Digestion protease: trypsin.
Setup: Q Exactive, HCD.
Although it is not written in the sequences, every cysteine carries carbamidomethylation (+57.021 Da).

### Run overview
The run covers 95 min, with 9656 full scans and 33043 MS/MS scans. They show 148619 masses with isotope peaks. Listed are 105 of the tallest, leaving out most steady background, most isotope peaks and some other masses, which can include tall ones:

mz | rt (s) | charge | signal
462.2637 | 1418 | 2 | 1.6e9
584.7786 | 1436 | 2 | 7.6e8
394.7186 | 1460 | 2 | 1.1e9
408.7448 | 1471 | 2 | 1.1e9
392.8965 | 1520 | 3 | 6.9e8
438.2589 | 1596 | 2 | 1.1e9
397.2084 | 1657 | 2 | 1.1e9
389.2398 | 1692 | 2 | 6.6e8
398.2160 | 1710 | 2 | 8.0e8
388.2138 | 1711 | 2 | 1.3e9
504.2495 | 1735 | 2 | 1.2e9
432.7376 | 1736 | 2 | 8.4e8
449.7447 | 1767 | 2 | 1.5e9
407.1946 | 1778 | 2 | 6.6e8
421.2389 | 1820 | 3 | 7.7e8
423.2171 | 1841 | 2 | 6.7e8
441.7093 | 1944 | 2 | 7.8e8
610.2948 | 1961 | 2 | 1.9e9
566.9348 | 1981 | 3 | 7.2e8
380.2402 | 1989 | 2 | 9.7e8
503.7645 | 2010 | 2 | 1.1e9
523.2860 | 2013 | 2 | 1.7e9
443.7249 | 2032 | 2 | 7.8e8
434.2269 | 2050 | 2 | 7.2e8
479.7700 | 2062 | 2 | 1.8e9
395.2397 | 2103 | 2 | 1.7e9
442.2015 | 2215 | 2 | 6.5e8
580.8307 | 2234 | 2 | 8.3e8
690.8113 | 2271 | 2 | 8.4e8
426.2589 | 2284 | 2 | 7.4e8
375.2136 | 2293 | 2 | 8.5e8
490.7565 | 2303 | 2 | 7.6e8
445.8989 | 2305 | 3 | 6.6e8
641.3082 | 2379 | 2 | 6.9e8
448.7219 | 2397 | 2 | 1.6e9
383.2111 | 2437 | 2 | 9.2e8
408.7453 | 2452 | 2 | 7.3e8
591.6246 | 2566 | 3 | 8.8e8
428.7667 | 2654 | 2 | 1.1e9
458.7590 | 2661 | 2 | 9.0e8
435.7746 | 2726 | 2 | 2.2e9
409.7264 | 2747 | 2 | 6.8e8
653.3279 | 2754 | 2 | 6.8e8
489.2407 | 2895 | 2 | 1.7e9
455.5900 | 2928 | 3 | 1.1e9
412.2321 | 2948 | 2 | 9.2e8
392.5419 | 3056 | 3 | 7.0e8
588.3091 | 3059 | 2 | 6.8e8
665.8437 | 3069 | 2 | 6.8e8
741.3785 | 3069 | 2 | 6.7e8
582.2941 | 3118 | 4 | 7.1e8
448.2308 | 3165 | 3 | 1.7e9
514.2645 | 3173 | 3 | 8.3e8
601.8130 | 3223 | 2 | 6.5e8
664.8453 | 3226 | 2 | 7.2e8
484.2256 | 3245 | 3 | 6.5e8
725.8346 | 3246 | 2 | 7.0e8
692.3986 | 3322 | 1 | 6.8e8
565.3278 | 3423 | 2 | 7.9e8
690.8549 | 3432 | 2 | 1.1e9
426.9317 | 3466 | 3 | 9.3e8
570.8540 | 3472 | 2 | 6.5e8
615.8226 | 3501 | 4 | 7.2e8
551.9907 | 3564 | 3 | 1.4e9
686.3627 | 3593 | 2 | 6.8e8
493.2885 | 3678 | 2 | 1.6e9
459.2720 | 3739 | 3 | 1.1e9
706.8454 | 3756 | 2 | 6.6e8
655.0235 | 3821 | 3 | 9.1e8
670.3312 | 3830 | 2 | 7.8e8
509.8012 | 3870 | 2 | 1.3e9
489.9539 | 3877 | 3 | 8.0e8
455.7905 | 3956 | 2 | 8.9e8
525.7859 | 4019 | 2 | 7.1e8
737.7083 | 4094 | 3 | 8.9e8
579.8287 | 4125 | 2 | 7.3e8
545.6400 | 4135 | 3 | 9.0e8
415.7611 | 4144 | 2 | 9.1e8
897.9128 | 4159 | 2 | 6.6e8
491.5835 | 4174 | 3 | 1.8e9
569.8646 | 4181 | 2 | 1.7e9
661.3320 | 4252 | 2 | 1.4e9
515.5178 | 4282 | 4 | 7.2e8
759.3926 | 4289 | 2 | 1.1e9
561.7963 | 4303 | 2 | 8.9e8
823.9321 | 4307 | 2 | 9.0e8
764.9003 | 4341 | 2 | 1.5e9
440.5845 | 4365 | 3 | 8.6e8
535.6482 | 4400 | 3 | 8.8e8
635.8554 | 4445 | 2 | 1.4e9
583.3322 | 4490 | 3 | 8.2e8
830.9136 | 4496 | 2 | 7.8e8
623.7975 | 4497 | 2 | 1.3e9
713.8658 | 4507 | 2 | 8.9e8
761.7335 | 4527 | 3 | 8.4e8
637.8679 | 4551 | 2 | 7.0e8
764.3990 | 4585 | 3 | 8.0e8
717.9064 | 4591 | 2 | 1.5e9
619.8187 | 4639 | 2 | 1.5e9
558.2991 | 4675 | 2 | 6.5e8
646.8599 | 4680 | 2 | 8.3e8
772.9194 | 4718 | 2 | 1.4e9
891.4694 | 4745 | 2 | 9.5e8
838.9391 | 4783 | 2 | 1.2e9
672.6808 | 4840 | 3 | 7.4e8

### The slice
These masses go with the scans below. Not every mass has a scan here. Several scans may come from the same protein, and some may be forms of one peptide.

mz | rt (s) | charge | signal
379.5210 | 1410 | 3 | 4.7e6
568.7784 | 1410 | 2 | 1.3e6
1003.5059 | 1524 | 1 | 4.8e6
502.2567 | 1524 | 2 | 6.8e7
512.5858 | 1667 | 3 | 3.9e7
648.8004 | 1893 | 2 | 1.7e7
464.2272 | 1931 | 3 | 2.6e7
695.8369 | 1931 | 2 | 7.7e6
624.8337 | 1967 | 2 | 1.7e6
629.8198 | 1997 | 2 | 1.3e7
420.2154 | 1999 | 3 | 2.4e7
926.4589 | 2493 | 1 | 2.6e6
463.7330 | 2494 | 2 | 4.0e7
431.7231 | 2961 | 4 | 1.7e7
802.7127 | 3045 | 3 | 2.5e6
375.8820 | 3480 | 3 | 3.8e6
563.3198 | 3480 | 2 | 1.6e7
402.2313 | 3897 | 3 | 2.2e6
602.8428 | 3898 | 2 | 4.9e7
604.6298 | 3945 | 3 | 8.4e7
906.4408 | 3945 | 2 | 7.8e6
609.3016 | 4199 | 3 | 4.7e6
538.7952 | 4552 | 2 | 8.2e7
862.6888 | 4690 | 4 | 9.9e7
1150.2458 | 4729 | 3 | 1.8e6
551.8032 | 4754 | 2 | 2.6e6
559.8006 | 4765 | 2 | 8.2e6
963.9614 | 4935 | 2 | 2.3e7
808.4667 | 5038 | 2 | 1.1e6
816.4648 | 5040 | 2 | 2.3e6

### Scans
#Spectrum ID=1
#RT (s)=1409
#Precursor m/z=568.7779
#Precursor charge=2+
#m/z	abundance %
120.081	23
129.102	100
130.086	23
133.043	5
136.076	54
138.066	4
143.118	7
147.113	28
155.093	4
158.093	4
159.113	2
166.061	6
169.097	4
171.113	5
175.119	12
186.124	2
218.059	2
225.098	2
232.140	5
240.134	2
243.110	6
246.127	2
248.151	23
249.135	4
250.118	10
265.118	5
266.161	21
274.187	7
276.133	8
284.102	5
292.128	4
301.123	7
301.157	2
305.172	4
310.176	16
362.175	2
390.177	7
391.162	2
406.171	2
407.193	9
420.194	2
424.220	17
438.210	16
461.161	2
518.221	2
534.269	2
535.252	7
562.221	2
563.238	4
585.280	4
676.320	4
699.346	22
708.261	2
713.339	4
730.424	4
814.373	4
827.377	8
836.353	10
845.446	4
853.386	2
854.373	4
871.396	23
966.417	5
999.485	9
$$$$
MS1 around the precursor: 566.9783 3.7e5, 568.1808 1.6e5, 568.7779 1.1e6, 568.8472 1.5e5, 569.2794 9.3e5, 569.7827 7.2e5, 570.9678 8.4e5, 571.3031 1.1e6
Peptide: HKGN[Deamidated]FQNYK
Confidence: very strong, 99%
What each peak is: 147.113 is y1; 310.176 is y2; 424.220 is y3; 699.346 is y5; 814.373 is y6; 871.396 is y7; 999.485 is y8; 266.161 is b2; 438.210 is b4; 585.280 is b5; 713.339 is b6; 827.377 is b7; 129.102 is y1-H2O; 130.086 is y1-NH3; 407.193 is y3-NH3; 534.269 is y4-H2O; 535.252 is y4-NH3; 854.373 is y7-NH3; 248.151 is b2-H2O; 249.135 is b2-NH3; 305.172 is b3-H2O; 186.124 is int. KG; 243.110 is int. QN; 276.133 is int. FQ; 390.177 is int. FQN; 391.162 is int. N[Deamidated]FQ; 406.171 is int. QNY; 120.081 is imm F; 136.076 is imm Y

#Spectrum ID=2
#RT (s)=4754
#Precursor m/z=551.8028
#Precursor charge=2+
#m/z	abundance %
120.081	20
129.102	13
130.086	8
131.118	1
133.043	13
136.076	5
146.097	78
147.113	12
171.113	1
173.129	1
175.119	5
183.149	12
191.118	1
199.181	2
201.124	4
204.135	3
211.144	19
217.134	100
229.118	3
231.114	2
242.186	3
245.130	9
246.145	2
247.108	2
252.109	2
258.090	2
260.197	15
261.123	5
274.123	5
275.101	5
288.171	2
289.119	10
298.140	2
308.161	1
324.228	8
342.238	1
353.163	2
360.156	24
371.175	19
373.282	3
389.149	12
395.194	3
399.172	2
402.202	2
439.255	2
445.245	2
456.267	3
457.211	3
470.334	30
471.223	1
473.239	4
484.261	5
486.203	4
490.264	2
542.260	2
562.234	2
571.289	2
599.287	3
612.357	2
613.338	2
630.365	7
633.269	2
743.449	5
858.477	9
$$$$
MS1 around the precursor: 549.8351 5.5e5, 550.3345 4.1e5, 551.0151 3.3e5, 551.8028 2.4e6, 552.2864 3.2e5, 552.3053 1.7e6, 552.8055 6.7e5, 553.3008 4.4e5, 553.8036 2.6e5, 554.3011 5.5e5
Peptide: [Delta:H(2)C(2)]-AFDLCPLLK
Confidence: strong, 90%
What each peak is: 147.113 is y1; 260.197 is y2; 373.282 is y3; 470.334 is y4; 630.365 is y5; 743.449 is y6; 858.477 is y7; 245.130 is b2; 360.156 is b3; 473.239 is b4; 633.269 is b5; 129.102 is y1-H2O; 130.086 is y1-NH3; 242.186 is y2-H2O; 613.338 is y5-NH3; 217.134 is a2; 445.245 is a4; 183.149 is int. PL-CO; 201.124 is int. DL-CO; 211.144 is int. PL; 229.118 is int. DL; 258.090 is int. CP; 274.123 is int. LC; 324.228 is int. PLL; 371.175 is int. LCP; 389.149 is int. DLC; 484.261 is int. LCPL; 486.203 is int. DLCP; 120.081 is imm F; 133.043 is imm C(cam)

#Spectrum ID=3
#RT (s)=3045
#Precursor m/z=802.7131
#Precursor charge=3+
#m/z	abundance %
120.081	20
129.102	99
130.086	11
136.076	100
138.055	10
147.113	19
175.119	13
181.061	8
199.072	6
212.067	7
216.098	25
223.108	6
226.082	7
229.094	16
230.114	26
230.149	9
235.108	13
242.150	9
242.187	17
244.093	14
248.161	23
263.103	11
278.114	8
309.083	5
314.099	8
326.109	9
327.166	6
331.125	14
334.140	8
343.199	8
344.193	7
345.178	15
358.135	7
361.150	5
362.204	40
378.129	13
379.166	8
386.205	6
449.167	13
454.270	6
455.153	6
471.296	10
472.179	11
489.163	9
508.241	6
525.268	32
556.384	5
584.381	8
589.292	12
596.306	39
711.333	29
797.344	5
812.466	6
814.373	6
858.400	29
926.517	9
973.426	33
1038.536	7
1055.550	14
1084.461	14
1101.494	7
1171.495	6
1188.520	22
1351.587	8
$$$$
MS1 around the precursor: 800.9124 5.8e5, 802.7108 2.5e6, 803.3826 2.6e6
Peptide: LKTQINNNEYSQDFDAYNTK
Confidence: very strong, 99%
What each peak is: 147.113 is y1; 248.161 is y2; 362.204 is y3; 525.268 is y4; 596.306 is y5; 711.333 is y6; 858.400 is y7; 973.426 is y8; 1101.494 is y9; 1188.520 is y10; 1351.587 is y11; 242.187 is b2; 471.296 is b4; 584.381 is b5; 812.466 is b7; 926.517 is b8; 1055.550 is b9; 129.102 is y1-H2O; 130.086 is y1-NH3; 230.149 is y2-H2O; 344.193 is y3-H2O; 345.178 is y3-NH3; 508.241 is y4-NH3; 1084.461 is y9-NH3; 1171.495 is y10-NH3; 454.270 is b4-NH3; 1038.536 is b9-NH3; 556.384 is a5; 216.098 is int. SQ; 226.082 is int. NE-H2O; 229.094 is int. NN; 230.114 is int. TQ; 235.108 is int. AY; 242.150 is int. QI; 244.093 is int. NE; 263.103 is int. DF; 278.114 is int. YN; 331.125 is int. SQD; 334.140 is int. FDA; 343.199 is int. TQI; 358.135 is int. NNE; 378.129 is int. DFD; 449.167 is int. DFDA; 472.179 is int. NNNE; 120.081 is imm F; 136.076 is imm Y

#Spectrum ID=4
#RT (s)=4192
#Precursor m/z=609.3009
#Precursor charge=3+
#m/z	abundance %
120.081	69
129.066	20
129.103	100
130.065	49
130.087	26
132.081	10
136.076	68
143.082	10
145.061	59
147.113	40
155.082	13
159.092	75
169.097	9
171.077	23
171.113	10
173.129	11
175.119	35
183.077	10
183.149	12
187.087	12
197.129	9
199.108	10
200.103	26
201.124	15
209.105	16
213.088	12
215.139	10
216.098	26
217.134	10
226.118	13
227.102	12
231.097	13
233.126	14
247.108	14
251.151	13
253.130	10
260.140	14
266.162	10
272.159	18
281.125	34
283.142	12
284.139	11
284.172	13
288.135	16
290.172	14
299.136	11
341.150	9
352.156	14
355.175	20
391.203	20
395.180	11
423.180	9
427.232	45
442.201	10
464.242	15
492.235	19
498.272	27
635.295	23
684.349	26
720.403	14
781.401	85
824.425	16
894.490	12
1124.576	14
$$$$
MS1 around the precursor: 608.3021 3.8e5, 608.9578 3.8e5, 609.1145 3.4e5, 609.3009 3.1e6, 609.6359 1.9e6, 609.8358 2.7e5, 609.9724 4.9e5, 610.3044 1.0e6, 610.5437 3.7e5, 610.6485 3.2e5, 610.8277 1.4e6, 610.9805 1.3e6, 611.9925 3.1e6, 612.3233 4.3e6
Peptide: SGAQATWTELPWAHE[Methyl]K
Confidence: strong, 90%
What each peak is: 147.113 is y1; 290.172 is y2; 427.232 is y3; 498.272 is y4; 684.349 is y5; 781.401 is y6; 391.203 is y6^2; 894.490 is y7; 1124.576 is y9; 145.061 is b2; 216.098 is b3; 129.103 is y1-H2O; 130.087 is y1-NH3; 272.159 is y2-H2O; 355.175 is int. PWA; 395.180 is int. WAH; 492.235 is int. PWAH; 635.295 is int. PWAHE[Methyl]; 159.092 is imm W

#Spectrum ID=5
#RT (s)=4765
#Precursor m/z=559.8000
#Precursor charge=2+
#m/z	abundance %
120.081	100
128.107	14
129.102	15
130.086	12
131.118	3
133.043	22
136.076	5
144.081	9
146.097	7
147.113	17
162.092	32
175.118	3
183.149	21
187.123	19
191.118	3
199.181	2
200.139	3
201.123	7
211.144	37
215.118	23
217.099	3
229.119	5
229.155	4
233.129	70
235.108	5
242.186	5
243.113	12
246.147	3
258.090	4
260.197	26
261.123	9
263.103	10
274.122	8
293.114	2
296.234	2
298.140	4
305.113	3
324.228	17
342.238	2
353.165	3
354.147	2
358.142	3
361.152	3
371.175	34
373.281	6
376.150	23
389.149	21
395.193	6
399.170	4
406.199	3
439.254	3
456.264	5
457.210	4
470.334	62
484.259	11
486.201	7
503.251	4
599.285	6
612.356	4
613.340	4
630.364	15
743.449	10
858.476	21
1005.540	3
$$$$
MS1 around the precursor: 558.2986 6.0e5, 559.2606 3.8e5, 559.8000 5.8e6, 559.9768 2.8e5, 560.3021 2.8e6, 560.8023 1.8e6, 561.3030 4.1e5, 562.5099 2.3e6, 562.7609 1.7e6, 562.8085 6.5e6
Relative to scan 2, this peptide measures about 15.99 Da heavier. Recurring here: that scan's y1, y2, y3, y4, y5, y6 and y7. Shifted by that mass: scan 2's b2 to 261.123, b3 to 376.150.
Peptide: [Acetyl]-AFDLCPLLK
Confidence: strong, 90%
What each peak is: 147.113 is y1; 260.197 is y2; 373.281 is y3; 470.334 is y4; 630.364 is y5; 743.449 is y6; 858.476 is y7; 1005.540 is y8; 261.123 is b2; 376.150 is b3; 129.102 is y1-H2O; 130.086 is y1-NH3; 242.186 is y2-H2O; 613.340 is y5-NH3; 243.113 is b2-H2O; 358.142 is b3-H2O; 233.129 is a2; 183.149 is int. PL-CO; 201.123 is int. DL-CO; 211.144 is int. PL; 229.119 is int. DL; 235.108 is int. FD-CO; 258.090 is int. CP; 263.103 is int. FD; 274.122 is int. LC; 324.228 is int. PLL; 371.175 is int. LCP; 389.149 is int. DLC; 484.259 is int. LCPL; 486.201 is int. DLCP; 120.081 is imm F; 133.043 is imm C(cam)

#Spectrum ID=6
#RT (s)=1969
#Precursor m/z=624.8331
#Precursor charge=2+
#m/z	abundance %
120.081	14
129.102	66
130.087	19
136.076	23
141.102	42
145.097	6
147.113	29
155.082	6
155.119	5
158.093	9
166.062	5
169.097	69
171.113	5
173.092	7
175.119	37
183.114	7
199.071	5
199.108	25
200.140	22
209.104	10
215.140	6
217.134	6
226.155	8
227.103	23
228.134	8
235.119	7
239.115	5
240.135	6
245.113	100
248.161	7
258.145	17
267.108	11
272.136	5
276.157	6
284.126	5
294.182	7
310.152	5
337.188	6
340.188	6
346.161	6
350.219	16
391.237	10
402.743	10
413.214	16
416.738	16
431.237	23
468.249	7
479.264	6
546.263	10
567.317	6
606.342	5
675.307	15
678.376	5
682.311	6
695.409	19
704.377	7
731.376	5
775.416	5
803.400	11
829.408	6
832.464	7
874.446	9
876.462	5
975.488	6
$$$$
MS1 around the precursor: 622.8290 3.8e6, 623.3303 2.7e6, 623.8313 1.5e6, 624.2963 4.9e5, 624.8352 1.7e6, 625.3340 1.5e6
Peptide: KPELQVHATPE
Confidence: very strong, 99%
What each peak is: 245.113 is y2; 346.161 is y3; 226.155 is b2; 695.409 is b6; 832.464 is b7; 416.738 is b7^2; 227.103 is y2-H2O; 876.462 is y8-H2O; 337.188 is b3-H2O; 678.376 is b6-NH3; 310.152 is int. HAT; 340.188 is int. PEL; 468.249 is int. PELQ; 567.317 is int. PELQV; 704.377 is int. PELQVH

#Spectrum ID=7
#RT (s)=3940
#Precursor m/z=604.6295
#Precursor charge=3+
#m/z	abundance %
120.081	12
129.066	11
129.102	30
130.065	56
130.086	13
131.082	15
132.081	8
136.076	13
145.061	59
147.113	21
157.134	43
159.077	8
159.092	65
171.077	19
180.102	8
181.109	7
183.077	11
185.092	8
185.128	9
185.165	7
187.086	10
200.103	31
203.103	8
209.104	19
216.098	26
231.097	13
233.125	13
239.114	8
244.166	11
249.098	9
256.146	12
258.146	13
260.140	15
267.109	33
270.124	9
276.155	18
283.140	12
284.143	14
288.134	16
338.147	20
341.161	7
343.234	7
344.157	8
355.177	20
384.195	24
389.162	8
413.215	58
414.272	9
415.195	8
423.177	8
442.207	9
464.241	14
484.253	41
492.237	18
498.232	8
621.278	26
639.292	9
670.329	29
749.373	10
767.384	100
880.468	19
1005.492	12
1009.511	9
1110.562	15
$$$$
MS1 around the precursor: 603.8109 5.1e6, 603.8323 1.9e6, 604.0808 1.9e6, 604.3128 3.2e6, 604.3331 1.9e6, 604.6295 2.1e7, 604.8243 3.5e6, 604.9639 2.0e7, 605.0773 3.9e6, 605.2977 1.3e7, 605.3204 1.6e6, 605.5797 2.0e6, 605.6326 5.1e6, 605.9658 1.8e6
Against scan 4, this peptide measures about 14.01 Da lighter. The peaks in common include scan 4's b2, b3 and y1. Shifted by that mass: scan 4's y2 to 276.155, y3 to 413.215, y4 to 484.253, y5 to 670.329, y6 to 767.384.
Peptide: SGAQATWTELPWAHEK
Confidence: very strong, 99%
What each peak is: 147.113 is y1; 276.155 is y2; 413.215 is y3; 484.253 is y4; 670.329 is y5; 767.384 is y6; 384.195 is y6^2; 880.468 is y7; 1009.511 is y8; 1110.562 is y9; 145.061 is b2; 216.098 is b3; 344.157 is b4; 415.195 is b5; 129.102 is y1-H2O; 130.086 is y1-NH3; 258.146 is y2-H2O; 749.373 is y6-H2O; 498.232 is b6-H2O; 129.066 is int. GA; 181.109 is int. AH-CO; 200.103 is int. AQ; 203.103 is int. TE-CO; 209.104 is int. AH; 231.097 is int. TE; 239.114 is int. HE-CO; 249.098 is int. HE-H2O; 260.140 is int. TW-CO; 267.109 is int. HE; 270.124 is int. TW-H2O; 288.134 is int. TW; 338.147 is int. AHE; 355.177 is int. PWA; 492.237 is int. PWAH; 621.278 is int. PWAHE; 159.092 is imm W

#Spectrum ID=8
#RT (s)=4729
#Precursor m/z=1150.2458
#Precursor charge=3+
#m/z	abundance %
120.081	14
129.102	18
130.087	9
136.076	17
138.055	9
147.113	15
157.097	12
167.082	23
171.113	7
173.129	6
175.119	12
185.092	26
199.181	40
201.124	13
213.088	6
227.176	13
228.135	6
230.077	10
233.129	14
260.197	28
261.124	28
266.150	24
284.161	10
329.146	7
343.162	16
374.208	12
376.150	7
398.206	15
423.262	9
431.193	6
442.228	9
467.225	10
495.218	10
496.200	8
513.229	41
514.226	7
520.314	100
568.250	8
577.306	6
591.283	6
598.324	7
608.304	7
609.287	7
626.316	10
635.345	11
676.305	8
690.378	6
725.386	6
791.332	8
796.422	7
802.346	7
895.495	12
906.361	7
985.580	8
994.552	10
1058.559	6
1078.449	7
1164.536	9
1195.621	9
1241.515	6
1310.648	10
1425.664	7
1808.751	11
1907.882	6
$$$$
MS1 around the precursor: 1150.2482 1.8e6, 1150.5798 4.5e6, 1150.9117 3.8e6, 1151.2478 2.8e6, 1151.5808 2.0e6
Peptide: LLPSVNDIVAVGPEHFYATN[Deamidated]DHYFIDPYLK
Confidence: strong, 90%
What each peak is: 147.113 is y1; 260.197 is y2; 423.262 is y3; 520.314 is y4; 635.345 is y5; 895.495 is y7; 1058.559 is y8; 1195.621 is y9; 1310.648 is y10; 1425.664 is y11; 1907.882 is y15; 1164.536 is y19^2; 227.176 is b2; 129.102 is y1-H2O; 130.087 is y1-NH3; 199.181 is a2; 228.135 is int. AVG; 266.150 is int. PSV-H2O; 284.161 is int. PSV; 329.146 is int. VND; 343.162 is int. NDI; 374.208 is int. PYL; 376.150 is int. DPY; 398.206 is int. PSVN; 442.228 is int. VNDI; 513.229 is int. PSVND; 626.316 is int. PSVNDI; 120.081 is imm F; 136.076 is imm Y

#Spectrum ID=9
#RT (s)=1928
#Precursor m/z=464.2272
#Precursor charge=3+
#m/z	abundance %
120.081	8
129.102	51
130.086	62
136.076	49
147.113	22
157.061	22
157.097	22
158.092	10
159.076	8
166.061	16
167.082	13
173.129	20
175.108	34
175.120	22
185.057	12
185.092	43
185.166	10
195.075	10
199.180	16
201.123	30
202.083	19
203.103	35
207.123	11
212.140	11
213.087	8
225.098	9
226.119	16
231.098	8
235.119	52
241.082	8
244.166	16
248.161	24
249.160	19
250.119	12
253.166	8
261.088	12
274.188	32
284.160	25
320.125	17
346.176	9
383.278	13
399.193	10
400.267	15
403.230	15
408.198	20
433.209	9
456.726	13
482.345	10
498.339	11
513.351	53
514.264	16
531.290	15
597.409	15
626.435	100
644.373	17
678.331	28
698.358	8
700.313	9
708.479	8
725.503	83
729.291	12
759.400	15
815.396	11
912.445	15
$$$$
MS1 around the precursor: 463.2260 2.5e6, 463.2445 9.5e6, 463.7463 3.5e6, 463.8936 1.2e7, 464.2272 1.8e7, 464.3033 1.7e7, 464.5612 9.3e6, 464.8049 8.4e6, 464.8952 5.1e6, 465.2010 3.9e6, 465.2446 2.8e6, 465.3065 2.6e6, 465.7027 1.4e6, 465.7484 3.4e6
Peptide: EEMNKDLQEVR
Confidence: strong, 90%
What each peak is: 175.120 is y1; 274.188 is y2; 403.230 is y3; 531.290 is y4; 644.373 is y5; 759.400 is y6; 158.092 is y1-NH3; 514.264 is y4-NH3; 241.082 is b2-H2O; 729.291 is b6-H2O; 231.098 is a2
Likely interfering peptide: TTVLIRPK/2 at m/z 464.30, with 147.113 is y1; 203.103 is b2; 244.166 is y2; 400.267 is y3; 513.351 is y4; 626.435 is y5; 725.503 is y6

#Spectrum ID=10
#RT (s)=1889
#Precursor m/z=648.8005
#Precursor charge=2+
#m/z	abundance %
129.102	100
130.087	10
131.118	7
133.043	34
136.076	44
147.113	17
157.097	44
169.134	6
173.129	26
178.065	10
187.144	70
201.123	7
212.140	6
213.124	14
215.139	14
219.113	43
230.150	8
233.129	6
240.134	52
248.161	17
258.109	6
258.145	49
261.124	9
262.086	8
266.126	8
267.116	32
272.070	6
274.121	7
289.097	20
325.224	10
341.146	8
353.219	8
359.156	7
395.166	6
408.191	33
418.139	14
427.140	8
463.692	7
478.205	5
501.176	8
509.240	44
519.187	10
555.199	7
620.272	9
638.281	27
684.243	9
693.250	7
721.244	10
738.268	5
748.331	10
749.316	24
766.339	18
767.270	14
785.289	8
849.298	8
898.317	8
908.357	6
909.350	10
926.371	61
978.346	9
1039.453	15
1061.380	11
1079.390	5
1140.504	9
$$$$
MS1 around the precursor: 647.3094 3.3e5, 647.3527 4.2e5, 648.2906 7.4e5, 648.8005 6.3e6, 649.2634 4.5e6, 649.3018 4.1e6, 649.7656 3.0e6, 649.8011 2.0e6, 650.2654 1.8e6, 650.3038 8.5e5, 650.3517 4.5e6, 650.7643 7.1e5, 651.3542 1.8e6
Peptide: GVTLCQETCTK
Confidence: very strong, 99%
What each peak is: 147.113 is y1; 248.161 is y2; 408.191 is y3; 509.240 is y4; 638.281 is y5; 766.339 is y6; 926.371 is y7; 463.692 is y7^2; 1039.453 is y8; 1140.504 is y9; 157.097 is b2; 258.145 is b3; 130.087 is y1-NH3; 620.272 is y5-H2O; 748.331 is y6-H2O; 749.316 is y6-NH3; 908.357 is y7-H2O; 909.350 is y7-NH3; 240.134 is b3-H2O; 353.219 is b4-H2O; 129.102 is a2; 230.150 is a3; 173.129 is int. VT-CO; 187.144 is int. TL-CO; 201.123 is int. VT; 215.139 is int. TL; 258.109 is int. QE; 262.086 is int. TC; 274.121 is int. LC; 289.097 is int. CQ; 341.146 is int. QET-H2O; 359.156 is int. QET; 418.139 is int. CQE; 519.187 is int. CQET; 133.043 is imm C(cam)

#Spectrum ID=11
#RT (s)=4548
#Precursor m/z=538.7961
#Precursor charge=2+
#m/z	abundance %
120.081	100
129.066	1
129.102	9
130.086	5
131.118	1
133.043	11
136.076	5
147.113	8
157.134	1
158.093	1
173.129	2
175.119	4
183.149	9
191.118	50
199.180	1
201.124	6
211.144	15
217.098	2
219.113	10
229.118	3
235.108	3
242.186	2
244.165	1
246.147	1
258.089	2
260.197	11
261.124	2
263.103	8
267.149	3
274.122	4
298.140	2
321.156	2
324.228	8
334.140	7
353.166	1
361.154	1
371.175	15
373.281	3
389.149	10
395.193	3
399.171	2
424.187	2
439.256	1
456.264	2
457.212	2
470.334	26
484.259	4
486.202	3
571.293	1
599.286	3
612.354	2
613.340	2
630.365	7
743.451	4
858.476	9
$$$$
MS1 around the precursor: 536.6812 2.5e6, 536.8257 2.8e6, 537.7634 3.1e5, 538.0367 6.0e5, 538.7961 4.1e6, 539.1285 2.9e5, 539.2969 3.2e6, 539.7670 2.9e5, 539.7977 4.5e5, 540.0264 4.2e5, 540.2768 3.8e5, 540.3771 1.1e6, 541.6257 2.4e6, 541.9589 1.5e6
Relative to scan 2, the neutral mass is about 26.01 Da lighter. Recurring here: that scan's y1, y2, y3, y4, y5, y6 and y7. Moved by the same mass: scan 2's b2 to 219.113, b3 to 334.140.
Peptide: AFDLCPLLK
Confidence: very strong, 99%
What each peak is: 147.113 is y1; 260.197 is y2; 373.281 is y3; 470.334 is y4; 630.365 is y5; 743.451 is y6; 858.476 is y7; 219.113 is b2; 334.140 is b3; 129.102 is y1-H2O; 130.086 is y1-NH3; 242.186 is y2-H2O; 613.340 is y5-NH3; 191.118 is a2; 183.149 is int. PL-CO; 201.124 is int. DL-CO; 211.144 is int. PL; 229.118 is int. DL; 235.108 is int. FD-CO; 258.089 is int. CP; 263.103 is int. FD; 274.122 is int. LC; 324.228 is int. PLL; 371.175 is int. LCP; 389.149 is int. DLC; 484.259 is int. LCPL; 486.202 is int. DLCP; 120.081 is imm F; 133.043 is imm C(cam)

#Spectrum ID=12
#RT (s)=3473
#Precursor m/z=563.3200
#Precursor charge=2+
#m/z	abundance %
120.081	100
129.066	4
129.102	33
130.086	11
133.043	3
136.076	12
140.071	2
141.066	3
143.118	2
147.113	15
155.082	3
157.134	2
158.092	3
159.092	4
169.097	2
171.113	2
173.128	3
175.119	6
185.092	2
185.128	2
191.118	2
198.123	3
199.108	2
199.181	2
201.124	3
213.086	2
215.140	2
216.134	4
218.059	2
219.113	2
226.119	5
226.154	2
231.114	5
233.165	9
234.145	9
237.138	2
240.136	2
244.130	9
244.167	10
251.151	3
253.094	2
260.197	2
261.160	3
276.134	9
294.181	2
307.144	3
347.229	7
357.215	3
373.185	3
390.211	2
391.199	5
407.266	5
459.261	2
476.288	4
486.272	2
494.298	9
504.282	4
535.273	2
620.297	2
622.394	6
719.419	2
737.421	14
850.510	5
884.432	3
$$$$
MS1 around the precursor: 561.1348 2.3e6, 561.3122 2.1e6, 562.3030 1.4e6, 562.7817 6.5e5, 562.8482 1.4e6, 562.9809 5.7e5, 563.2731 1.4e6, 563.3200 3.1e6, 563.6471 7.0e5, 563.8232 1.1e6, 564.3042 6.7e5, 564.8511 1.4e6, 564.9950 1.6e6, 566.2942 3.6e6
Peptide: GAFLN[Deamidated]KFLSK
Confidence: very strong, 99%
What each peak is: 147.113 is y1; 234.145 is y2; 347.229 is y3; 494.298 is y4; 622.394 is y5; 737.421 is y6; 850.510 is y7; 129.066 is b2; 276.134 is b3; 390.211 is b7^2; 129.102 is y1-H2O; 130.086 is y1-NH3; 216.134 is y2-H2O; 476.288 is y4-H2O; 173.128 is int. LS-CO; 191.118 is int. AF-CO; 201.124 is int. LS; 219.113 is int. AF; 233.165 is int. FL-CO; 244.130 is int. N[Deamidated]K; 261.160 is int. FL; 357.215 is int. LN[Deamidated]K; 391.199 is int. N[Deamidated]KF; 504.282 is int. FLN[Deamidated]K; 120.081 is imm F

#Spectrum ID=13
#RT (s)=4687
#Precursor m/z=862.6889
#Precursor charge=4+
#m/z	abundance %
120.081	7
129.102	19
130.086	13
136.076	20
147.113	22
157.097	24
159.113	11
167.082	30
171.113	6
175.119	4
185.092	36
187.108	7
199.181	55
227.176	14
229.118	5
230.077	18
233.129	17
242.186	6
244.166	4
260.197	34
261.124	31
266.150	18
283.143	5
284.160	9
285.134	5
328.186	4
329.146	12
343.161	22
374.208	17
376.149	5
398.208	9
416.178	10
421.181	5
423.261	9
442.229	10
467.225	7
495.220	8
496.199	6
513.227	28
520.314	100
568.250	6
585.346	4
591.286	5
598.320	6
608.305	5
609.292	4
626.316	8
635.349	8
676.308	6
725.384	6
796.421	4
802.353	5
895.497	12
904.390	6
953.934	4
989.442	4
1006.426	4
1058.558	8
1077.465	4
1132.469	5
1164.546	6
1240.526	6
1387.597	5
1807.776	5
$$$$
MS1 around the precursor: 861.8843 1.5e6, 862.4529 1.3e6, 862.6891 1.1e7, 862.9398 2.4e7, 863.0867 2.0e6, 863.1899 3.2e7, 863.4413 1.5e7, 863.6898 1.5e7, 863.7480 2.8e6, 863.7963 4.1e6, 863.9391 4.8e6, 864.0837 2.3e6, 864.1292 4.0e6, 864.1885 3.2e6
Against scan 8, this peptide measures about 0.99 Da lighter. The peaks in common include scan 8's b2, y1, y2, y3, y4, y7 and y8.
Peptide: LLPSVNDIVAVGPEHFYATNDHYFIDPYLK
Confidence: strong, 90%
What each peak is: 147.113 is y1; 260.197 is y2; 423.261 is y3; 520.314 is y4; 895.497 is y7; 1058.558 is y8; 227.176 is b2; 129.102 is y1-H2O; 130.086 is y1-NH3; 242.186 is y2-H2O; 199.181 is a2; 266.150 is int. PSV-H2O; 284.160 is int. PSV; 328.186 is int. DIV; 329.146 is int. VND; 343.161 is int. NDI; 374.208 is int. PYL; 376.149 is int. DPY; 416.178 is int. SVND; 421.181 is int. GPEH; 442.229 is int. VNDI; 626.316 is int. PSVNDI; 120.081 is imm F; 136.076 is imm Y

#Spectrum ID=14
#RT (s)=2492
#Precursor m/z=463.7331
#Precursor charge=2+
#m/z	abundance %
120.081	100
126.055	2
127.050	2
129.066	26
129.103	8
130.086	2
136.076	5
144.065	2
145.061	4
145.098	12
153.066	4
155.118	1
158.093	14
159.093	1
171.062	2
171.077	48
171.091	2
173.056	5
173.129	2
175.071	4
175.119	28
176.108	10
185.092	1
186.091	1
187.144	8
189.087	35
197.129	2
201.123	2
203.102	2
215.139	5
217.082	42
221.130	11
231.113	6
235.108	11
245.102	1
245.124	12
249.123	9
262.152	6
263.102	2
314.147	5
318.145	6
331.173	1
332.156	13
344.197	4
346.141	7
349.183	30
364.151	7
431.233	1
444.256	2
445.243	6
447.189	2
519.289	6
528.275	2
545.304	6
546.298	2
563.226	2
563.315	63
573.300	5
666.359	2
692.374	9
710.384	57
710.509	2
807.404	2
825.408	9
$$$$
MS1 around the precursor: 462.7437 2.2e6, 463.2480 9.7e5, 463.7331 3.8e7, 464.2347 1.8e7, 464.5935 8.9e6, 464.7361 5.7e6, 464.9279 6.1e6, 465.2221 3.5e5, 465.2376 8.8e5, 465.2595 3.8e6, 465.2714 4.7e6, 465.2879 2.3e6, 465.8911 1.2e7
Peptide: TDFTLSSR
Confidence: very strong, 99%
What each peak is: 175.119 is y1; 262.152 is y2; 349.183 is y3; 563.315 is y5; 710.384 is y6; 825.408 is y7; 217.082 is b2; 364.151 is b3; 158.093 is y1-NH3; 245.124 is y2-NH3; 331.173 is y3-H2O; 332.156 is y3-NH3; 444.256 is y4-H2O; 445.243 is y4-NH3; 545.304 is y5-H2O; 692.374 is y6-H2O; 807.404 is y7-H2O; 346.141 is b3-H2O; 447.189 is b4-H2O; 189.087 is a2; 173.129 is int. LS-CO; 175.071 is int. SS; 187.144 is int. TL-CO; 197.129 is int. TL-H2O; 201.123 is int. LS; 215.139 is int. TL; 221.130 is int. FT-CO; 231.113 is int. FT-H2O; 235.108 is int. DF-CO; 249.123 is int. FT; 263.102 is int. DF; 120.081 is imm F

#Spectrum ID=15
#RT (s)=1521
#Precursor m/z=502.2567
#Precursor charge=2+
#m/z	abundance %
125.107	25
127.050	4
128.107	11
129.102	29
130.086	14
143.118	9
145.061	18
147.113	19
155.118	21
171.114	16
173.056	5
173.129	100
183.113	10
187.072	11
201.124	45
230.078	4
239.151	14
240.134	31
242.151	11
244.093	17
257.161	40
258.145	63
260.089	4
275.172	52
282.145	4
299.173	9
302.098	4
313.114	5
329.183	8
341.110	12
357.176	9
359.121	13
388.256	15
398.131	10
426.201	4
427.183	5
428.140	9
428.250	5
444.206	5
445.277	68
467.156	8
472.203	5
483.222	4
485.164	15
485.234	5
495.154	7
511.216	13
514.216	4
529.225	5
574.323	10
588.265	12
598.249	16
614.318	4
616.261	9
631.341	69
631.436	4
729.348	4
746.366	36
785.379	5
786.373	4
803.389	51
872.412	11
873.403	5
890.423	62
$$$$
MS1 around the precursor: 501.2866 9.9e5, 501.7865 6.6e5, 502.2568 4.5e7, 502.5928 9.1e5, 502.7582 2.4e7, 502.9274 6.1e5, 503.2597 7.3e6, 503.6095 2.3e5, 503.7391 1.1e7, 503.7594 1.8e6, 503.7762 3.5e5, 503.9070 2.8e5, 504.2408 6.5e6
Peptide: LSGN[Deamidated]GEGLQK
Confidence: very strong, 98%
What each peak is: 147.113 is y1; 275.172 is y2; 388.256 is y3; 445.277 is y4; 574.323 is y5; 631.341 is y6; 746.366 is y7; 803.389 is y8; 890.423 is y9; 201.124 is b2; 258.145 is b3; 616.261 is b7; 729.348 is b8; 129.102 is y1-H2O; 130.086 is y1-NH3; 257.161 is y2-H2O; 428.250 is y4-NH3; 614.318 is y6-NH3; 785.379 is y8-H2O; 872.412 is y9-H2O; 873.403 is y9-NH3; 183.113 is b2-H2O; 240.134 is b3-H2O; 598.249 is b7-H2O; 173.129 is a2; 588.265 is a7; 127.050 is int. SG-H2O; 143.118 is int. GL-CO; 145.061 is int. SG; 171.114 is int. GL; 173.056 is int. GN[Deamidated]; 187.072 is int. GE; 230.078 is int. GN[Deamidated]G; 242.151 is int. LQ; 244.093 is int. GEG; 260.089 is int. SGN[Deamidated]; 299.173 is int. GLQ; 302.098 is int. N[Deamidated]GE; 357.176 is int. GEGL; 359.121 is int. GN[Deamidated]GE

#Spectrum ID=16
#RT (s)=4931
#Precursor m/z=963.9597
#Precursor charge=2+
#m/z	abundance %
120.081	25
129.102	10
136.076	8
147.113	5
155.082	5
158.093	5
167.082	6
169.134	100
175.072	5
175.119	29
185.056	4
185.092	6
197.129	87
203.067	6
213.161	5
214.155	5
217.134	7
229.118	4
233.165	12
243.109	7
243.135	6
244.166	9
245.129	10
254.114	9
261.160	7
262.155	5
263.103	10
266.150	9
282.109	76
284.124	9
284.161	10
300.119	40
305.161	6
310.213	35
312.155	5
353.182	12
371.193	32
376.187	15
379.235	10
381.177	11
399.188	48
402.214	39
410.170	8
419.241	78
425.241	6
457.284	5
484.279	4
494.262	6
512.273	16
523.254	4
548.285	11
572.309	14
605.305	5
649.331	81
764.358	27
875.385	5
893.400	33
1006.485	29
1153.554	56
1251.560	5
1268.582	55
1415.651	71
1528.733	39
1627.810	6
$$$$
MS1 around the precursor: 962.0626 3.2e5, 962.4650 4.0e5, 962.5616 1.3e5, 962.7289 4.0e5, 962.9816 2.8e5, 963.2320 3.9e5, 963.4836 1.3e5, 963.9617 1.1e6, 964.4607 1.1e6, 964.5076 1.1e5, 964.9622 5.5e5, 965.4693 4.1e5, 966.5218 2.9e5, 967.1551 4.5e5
Peptide: DSPVLFDFIEDTEPFR
Confidence: very strong, 99%
What each peak is: 175.119 is y1; 419.241 is y3; 548.285 is y4; 649.331 is y5; 764.358 is y6; 893.400 is y7; 1006.485 is y8; 1153.554 is y9; 1268.582 is y10; 1415.651 is y11; 1528.733 is y12; 1627.810 is y13; 203.067 is b2; 300.119 is b3; 399.188 is b4; 512.273 is b5; 158.093 is y1-NH3; 305.161 is y2-NH3; 402.214 is y3-NH3; 875.385 is y7-H2O; 1251.560 is y10-NH3; 185.056 is b2-H2O; 282.109 is b3-H2O; 381.177 is b4-H2O; 494.262 is b5-H2O; 175.072 is a2; 371.193 is a4; 484.279 is a5; 167.082 is int. SP-H2O; 169.134 is int. PV-CO; 185.092 is int. SP; 197.129 is int. PV; 213.161 is int. VL; 217.134 is int. PF-CO; 233.165 is int. LF-CO; 243.135 is int. IE; 245.129 is int. PF; 261.160 is int. LF; 263.103 is int. FD; 266.150 is int. SPV-H2O; 284.161 is int. SPV; 310.213 is int. PVL; 376.187 is int. LFD; 410.170 is int. FDF; 457.284 is int. PVLF; 523.254 is int. LFDF; 572.309 is int. PVLFD; 120.081 is imm F

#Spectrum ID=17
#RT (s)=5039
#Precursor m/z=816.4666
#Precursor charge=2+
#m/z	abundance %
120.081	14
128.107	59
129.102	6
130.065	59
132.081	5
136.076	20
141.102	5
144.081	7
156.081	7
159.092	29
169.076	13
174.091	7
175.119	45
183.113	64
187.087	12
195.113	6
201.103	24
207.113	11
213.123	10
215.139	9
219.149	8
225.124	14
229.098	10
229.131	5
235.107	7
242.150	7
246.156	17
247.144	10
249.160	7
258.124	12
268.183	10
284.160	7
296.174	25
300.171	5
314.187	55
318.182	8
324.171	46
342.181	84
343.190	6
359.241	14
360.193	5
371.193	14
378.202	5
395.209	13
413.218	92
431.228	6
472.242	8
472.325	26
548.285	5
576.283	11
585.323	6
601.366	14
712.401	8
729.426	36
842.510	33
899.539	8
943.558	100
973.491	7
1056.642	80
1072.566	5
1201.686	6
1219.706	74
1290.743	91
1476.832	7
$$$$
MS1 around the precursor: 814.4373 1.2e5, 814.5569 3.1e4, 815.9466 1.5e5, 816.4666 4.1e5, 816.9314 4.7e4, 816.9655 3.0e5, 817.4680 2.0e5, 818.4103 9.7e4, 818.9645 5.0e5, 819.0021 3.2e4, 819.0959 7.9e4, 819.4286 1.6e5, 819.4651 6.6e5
Peptide: [Acetyl]-LWAYLTIQELLAR
Confidence: moderate, 75%
Other contenders: another sequence or form - very weak, 25%
What each peak is: 175.119 is y1; 246.156 is y2; 359.241 is y3; 472.325 is y4; 601.366 is y5; 729.426 is y6; 842.510 is y7; 943.558 is y8; 1056.642 is y9; 1219.706 is y10; 1290.743 is y11; 1476.832 is y12; 342.181 is b2; 413.218 is b3; 576.283 is b4; 229.131 is y2-NH3; 712.401 is y6-NH3; 1201.686 is y10-H2O; 324.171 is b2-H2O; 395.209 is b3-H2O; 128.107 is a1; 314.187 is a2; 548.285 is a4; 207.113 is int. AY-CO; 215.139 is int. LT; 235.107 is int. AY; 242.150 is int. IQ; 258.124 is int. WA; 360.193 is int. YLT-H2O; 371.193 is int. IQE; 378.202 is int. YLT; 472.242 is int. TIQE; 136.076 is imm Y; 159.092 is imm W

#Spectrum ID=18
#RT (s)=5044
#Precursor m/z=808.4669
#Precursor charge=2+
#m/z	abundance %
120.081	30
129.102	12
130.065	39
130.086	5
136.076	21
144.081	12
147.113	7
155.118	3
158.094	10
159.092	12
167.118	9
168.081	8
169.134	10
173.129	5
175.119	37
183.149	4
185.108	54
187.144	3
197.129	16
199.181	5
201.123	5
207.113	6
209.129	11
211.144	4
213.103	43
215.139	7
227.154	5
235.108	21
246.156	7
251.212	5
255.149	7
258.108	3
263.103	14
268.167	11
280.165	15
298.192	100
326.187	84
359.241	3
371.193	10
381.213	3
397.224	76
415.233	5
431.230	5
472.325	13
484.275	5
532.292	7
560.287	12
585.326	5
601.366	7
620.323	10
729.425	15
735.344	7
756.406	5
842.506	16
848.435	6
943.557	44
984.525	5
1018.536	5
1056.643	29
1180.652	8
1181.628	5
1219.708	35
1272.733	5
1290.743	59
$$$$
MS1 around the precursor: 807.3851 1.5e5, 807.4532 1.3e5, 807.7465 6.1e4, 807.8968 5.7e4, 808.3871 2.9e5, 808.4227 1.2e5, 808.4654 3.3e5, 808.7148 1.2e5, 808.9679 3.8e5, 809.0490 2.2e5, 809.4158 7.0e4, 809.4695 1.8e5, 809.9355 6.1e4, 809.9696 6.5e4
Peptide: [Delta:H(2)C(2)]-LWAYLTIQELLAR
Confidence: moderate, 75%
Other contenders: another sequence or form - very weak, 25%
What each peak is: 175.119 is y1; 246.156 is y2; 359.241 is y3; 472.325 is y4; 601.366 is y5; 729.425 is y6; 842.506 is y7; 943.557 is y8; 1056.643 is y9; 1219.708 is y10; 1290.743 is y11; 326.187 is b2; 397.224 is b3; 560.287 is b4; 158.094 is y1-NH3; 1272.733 is y11-H2O; 756.406 is b6-H2O; 298.192 is a2; 532.292 is a4; 187.144 is int. LT-CO; 197.129 is int. LT-H2O; 207.113 is int. AY-CO; 215.139 is int. LT; 235.108 is int. AY; 258.108 is int. QE; 371.193 is int. IQE; 484.275 is int. IQEL; 136.076 is imm Y; 159.092 is imm W

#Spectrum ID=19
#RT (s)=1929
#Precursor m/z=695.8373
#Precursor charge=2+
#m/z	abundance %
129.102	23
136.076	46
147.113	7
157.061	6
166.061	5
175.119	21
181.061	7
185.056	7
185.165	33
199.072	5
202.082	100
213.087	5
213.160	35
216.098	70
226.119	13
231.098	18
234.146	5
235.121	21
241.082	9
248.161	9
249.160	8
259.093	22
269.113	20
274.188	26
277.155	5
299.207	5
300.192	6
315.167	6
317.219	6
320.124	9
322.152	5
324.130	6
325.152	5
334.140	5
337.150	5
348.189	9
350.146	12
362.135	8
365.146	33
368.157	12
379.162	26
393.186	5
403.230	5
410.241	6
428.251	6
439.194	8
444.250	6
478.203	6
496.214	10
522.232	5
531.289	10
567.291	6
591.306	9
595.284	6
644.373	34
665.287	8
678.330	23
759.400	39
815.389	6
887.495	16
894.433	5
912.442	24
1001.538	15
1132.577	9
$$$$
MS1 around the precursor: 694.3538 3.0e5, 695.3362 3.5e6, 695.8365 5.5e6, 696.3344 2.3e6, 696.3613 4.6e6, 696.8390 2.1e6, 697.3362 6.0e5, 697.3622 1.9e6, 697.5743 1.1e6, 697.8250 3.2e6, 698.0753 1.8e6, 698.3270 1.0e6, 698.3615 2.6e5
Same neutral mass as scan 9, at another charge and at about the same time. The peaks in common include that scan's y1, y2, y3, y4, y5 and y6.
Peptide: EEMNKDLQEVR
Confidence: very strong, 99%
What each peak is: 175.119 is y1; 274.188 is y2; 403.230 is y3; 531.289 is y4; 644.373 is y5; 759.400 is y6; 887.495 is y7; 444.250 is y7^2; 1001.538 is y8; 1132.577 is y9; 259.093 is b2; 241.082 is b2-H2O; 365.146 is b6-H2O^2; 231.098 is a2; 362.135 is a3

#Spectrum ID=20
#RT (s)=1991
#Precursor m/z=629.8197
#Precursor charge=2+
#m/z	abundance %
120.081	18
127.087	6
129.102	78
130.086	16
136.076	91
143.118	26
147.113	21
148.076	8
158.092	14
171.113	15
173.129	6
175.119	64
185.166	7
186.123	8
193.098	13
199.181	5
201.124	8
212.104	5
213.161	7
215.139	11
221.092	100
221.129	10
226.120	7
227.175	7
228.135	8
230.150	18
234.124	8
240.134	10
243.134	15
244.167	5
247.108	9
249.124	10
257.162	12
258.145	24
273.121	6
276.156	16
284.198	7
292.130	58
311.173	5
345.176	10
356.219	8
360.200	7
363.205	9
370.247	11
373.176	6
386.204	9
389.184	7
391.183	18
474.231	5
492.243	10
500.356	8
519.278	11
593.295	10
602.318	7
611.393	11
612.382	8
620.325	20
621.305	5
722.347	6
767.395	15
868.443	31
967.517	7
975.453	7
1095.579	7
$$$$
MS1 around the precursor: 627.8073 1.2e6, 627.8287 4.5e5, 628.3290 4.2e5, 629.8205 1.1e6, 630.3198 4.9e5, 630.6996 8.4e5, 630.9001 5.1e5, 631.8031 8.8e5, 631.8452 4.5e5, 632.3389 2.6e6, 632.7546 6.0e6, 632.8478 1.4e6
Peptide: YGAVTFTKN[Deamidated]EK
Confidence: very strong, 99%
What each peak is: 147.113 is y1; 276.156 is y2; 391.183 is y3; 519.278 is y4; 620.325 is y5; 767.395 is y6; 967.517 is y8; 1095.579 is y10; 221.092 is b2; 292.130 is b3; 492.243 is b5; 129.102 is y1-H2O; 130.086 is y1-NH3; 258.145 is y2-H2O; 373.176 is y3-H2O; 602.318 is y5-H2O; 474.231 is b5-H2O; 722.347 is b7-H2O; 193.098 is a2; 621.305 is precursor-NH3^2; 143.118 is int. AV-CO; 171.113 is int. AV; 173.129 is int. VT-CO; 201.124 is int. VT; 221.129 is int. TF-CO; 228.135 is int. GAV; 230.150 is int. TK; 249.124 is int. TF; 345.176 is int. TKN[Deamidated]; 120.081 is imm F; 136.076 is imm Y

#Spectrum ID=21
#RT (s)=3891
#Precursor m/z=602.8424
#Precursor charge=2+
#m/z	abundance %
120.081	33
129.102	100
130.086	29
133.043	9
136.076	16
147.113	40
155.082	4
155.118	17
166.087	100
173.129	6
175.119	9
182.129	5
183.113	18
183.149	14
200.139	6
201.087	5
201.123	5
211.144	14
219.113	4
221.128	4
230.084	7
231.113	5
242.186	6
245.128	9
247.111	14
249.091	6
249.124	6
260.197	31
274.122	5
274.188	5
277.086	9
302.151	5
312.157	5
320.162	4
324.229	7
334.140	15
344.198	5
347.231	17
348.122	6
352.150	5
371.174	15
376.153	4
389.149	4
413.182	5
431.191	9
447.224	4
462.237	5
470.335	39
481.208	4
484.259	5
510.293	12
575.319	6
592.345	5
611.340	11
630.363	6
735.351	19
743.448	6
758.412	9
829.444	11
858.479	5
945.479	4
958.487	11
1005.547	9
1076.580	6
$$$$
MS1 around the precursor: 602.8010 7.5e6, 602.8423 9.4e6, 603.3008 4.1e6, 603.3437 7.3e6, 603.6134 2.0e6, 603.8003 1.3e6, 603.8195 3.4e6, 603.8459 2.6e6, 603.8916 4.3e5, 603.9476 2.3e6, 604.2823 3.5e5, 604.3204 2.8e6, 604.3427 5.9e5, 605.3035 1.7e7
Compared with scan 11, this peptide measures about 128.09 Da heavier. Recurring here: that scan's y1, y2, y4, y5, y6 and y7. Shifted by that mass: scan 11's b3 to 462.237 (b4 here).
Peptide: KAFDLCPLLK
Confidence: very strong, 99%
What each peak is: 147.113 is y1; 260.197 is y2; 470.335 is y4; 630.363 is y5; 743.448 is y6; 858.479 is y7; 1005.547 is y8; 1076.580 is y9; 200.139 is b2; 462.237 is b4; 575.319 is b5; 735.351 is b6; 945.479 is b8; 129.102 is y1-H2O; 130.086 is y1-NH3; 242.186 is y2-H2O; 182.129 is b2-H2O; 183.113 is b2-NH3; 324.229 is int. PLL; 334.140 is int. AFD; 371.174 is int. LCP; 389.149 is int. DLC; 447.224 is int. AFDL; 484.259 is int. LCPL; 120.081 is imm F; 133.043 is imm C(cam)

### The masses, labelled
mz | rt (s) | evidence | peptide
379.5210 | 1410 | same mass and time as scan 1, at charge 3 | HKGN[Deamidated]FQNYK
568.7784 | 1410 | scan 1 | HKGN[Deamidated]FQNYK
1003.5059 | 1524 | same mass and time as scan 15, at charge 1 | LSGN[Deamidated]GEGLQK
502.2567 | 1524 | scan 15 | LSGN[Deamidated]GEGLQK
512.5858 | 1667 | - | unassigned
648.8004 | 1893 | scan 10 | GVTLCQETCTK
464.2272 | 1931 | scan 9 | EEMNKDLQEVR
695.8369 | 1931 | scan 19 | EEMNKDLQEVR
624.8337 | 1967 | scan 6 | KPELQVHATPE
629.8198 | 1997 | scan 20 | YGAVTFTKN[Deamidated]EK
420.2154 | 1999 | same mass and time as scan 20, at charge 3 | YGAVTFTKN[Deamidated]EK
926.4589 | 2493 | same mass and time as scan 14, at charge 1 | TDFTLSSR
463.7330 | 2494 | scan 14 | TDFTLSSR
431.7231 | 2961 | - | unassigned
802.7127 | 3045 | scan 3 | LKTQINNNEYSQDFDAYNTK
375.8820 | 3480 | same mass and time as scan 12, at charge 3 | GAFLN[Deamidated]KFLSK
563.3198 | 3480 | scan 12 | GAFLN[Deamidated]KFLSK
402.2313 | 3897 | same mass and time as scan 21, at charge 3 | KAFDLCPLLK
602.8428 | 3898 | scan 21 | KAFDLCPLLK
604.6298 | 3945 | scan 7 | SGAQATWTELPWAHEK
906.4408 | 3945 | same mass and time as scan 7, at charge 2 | SGAQATWTELPWAHEK
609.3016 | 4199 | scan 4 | SGAQATWTELPWAHE[Methyl]K
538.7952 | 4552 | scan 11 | AFDLCPLLK
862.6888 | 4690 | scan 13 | LLPSVNDIVAVGPEHFYATNDHYFIDPYLK
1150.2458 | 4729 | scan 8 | LLPSVNDIVAVGPEHFYATN[Deamidated]DHYFIDPYLK
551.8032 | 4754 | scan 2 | [Delta:H(2)C(2)]-AFDLCPLLK
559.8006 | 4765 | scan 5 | [Acetyl]-AFDLCPLLK
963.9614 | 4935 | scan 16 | DSPVLFDFIEDTEPFR
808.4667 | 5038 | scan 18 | [Delta:H(2)C(2)]-LWAYLTIQELLAR (uncertain)
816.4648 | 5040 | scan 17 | [Acetyl]-LWAYLTIQELLAR (uncertain)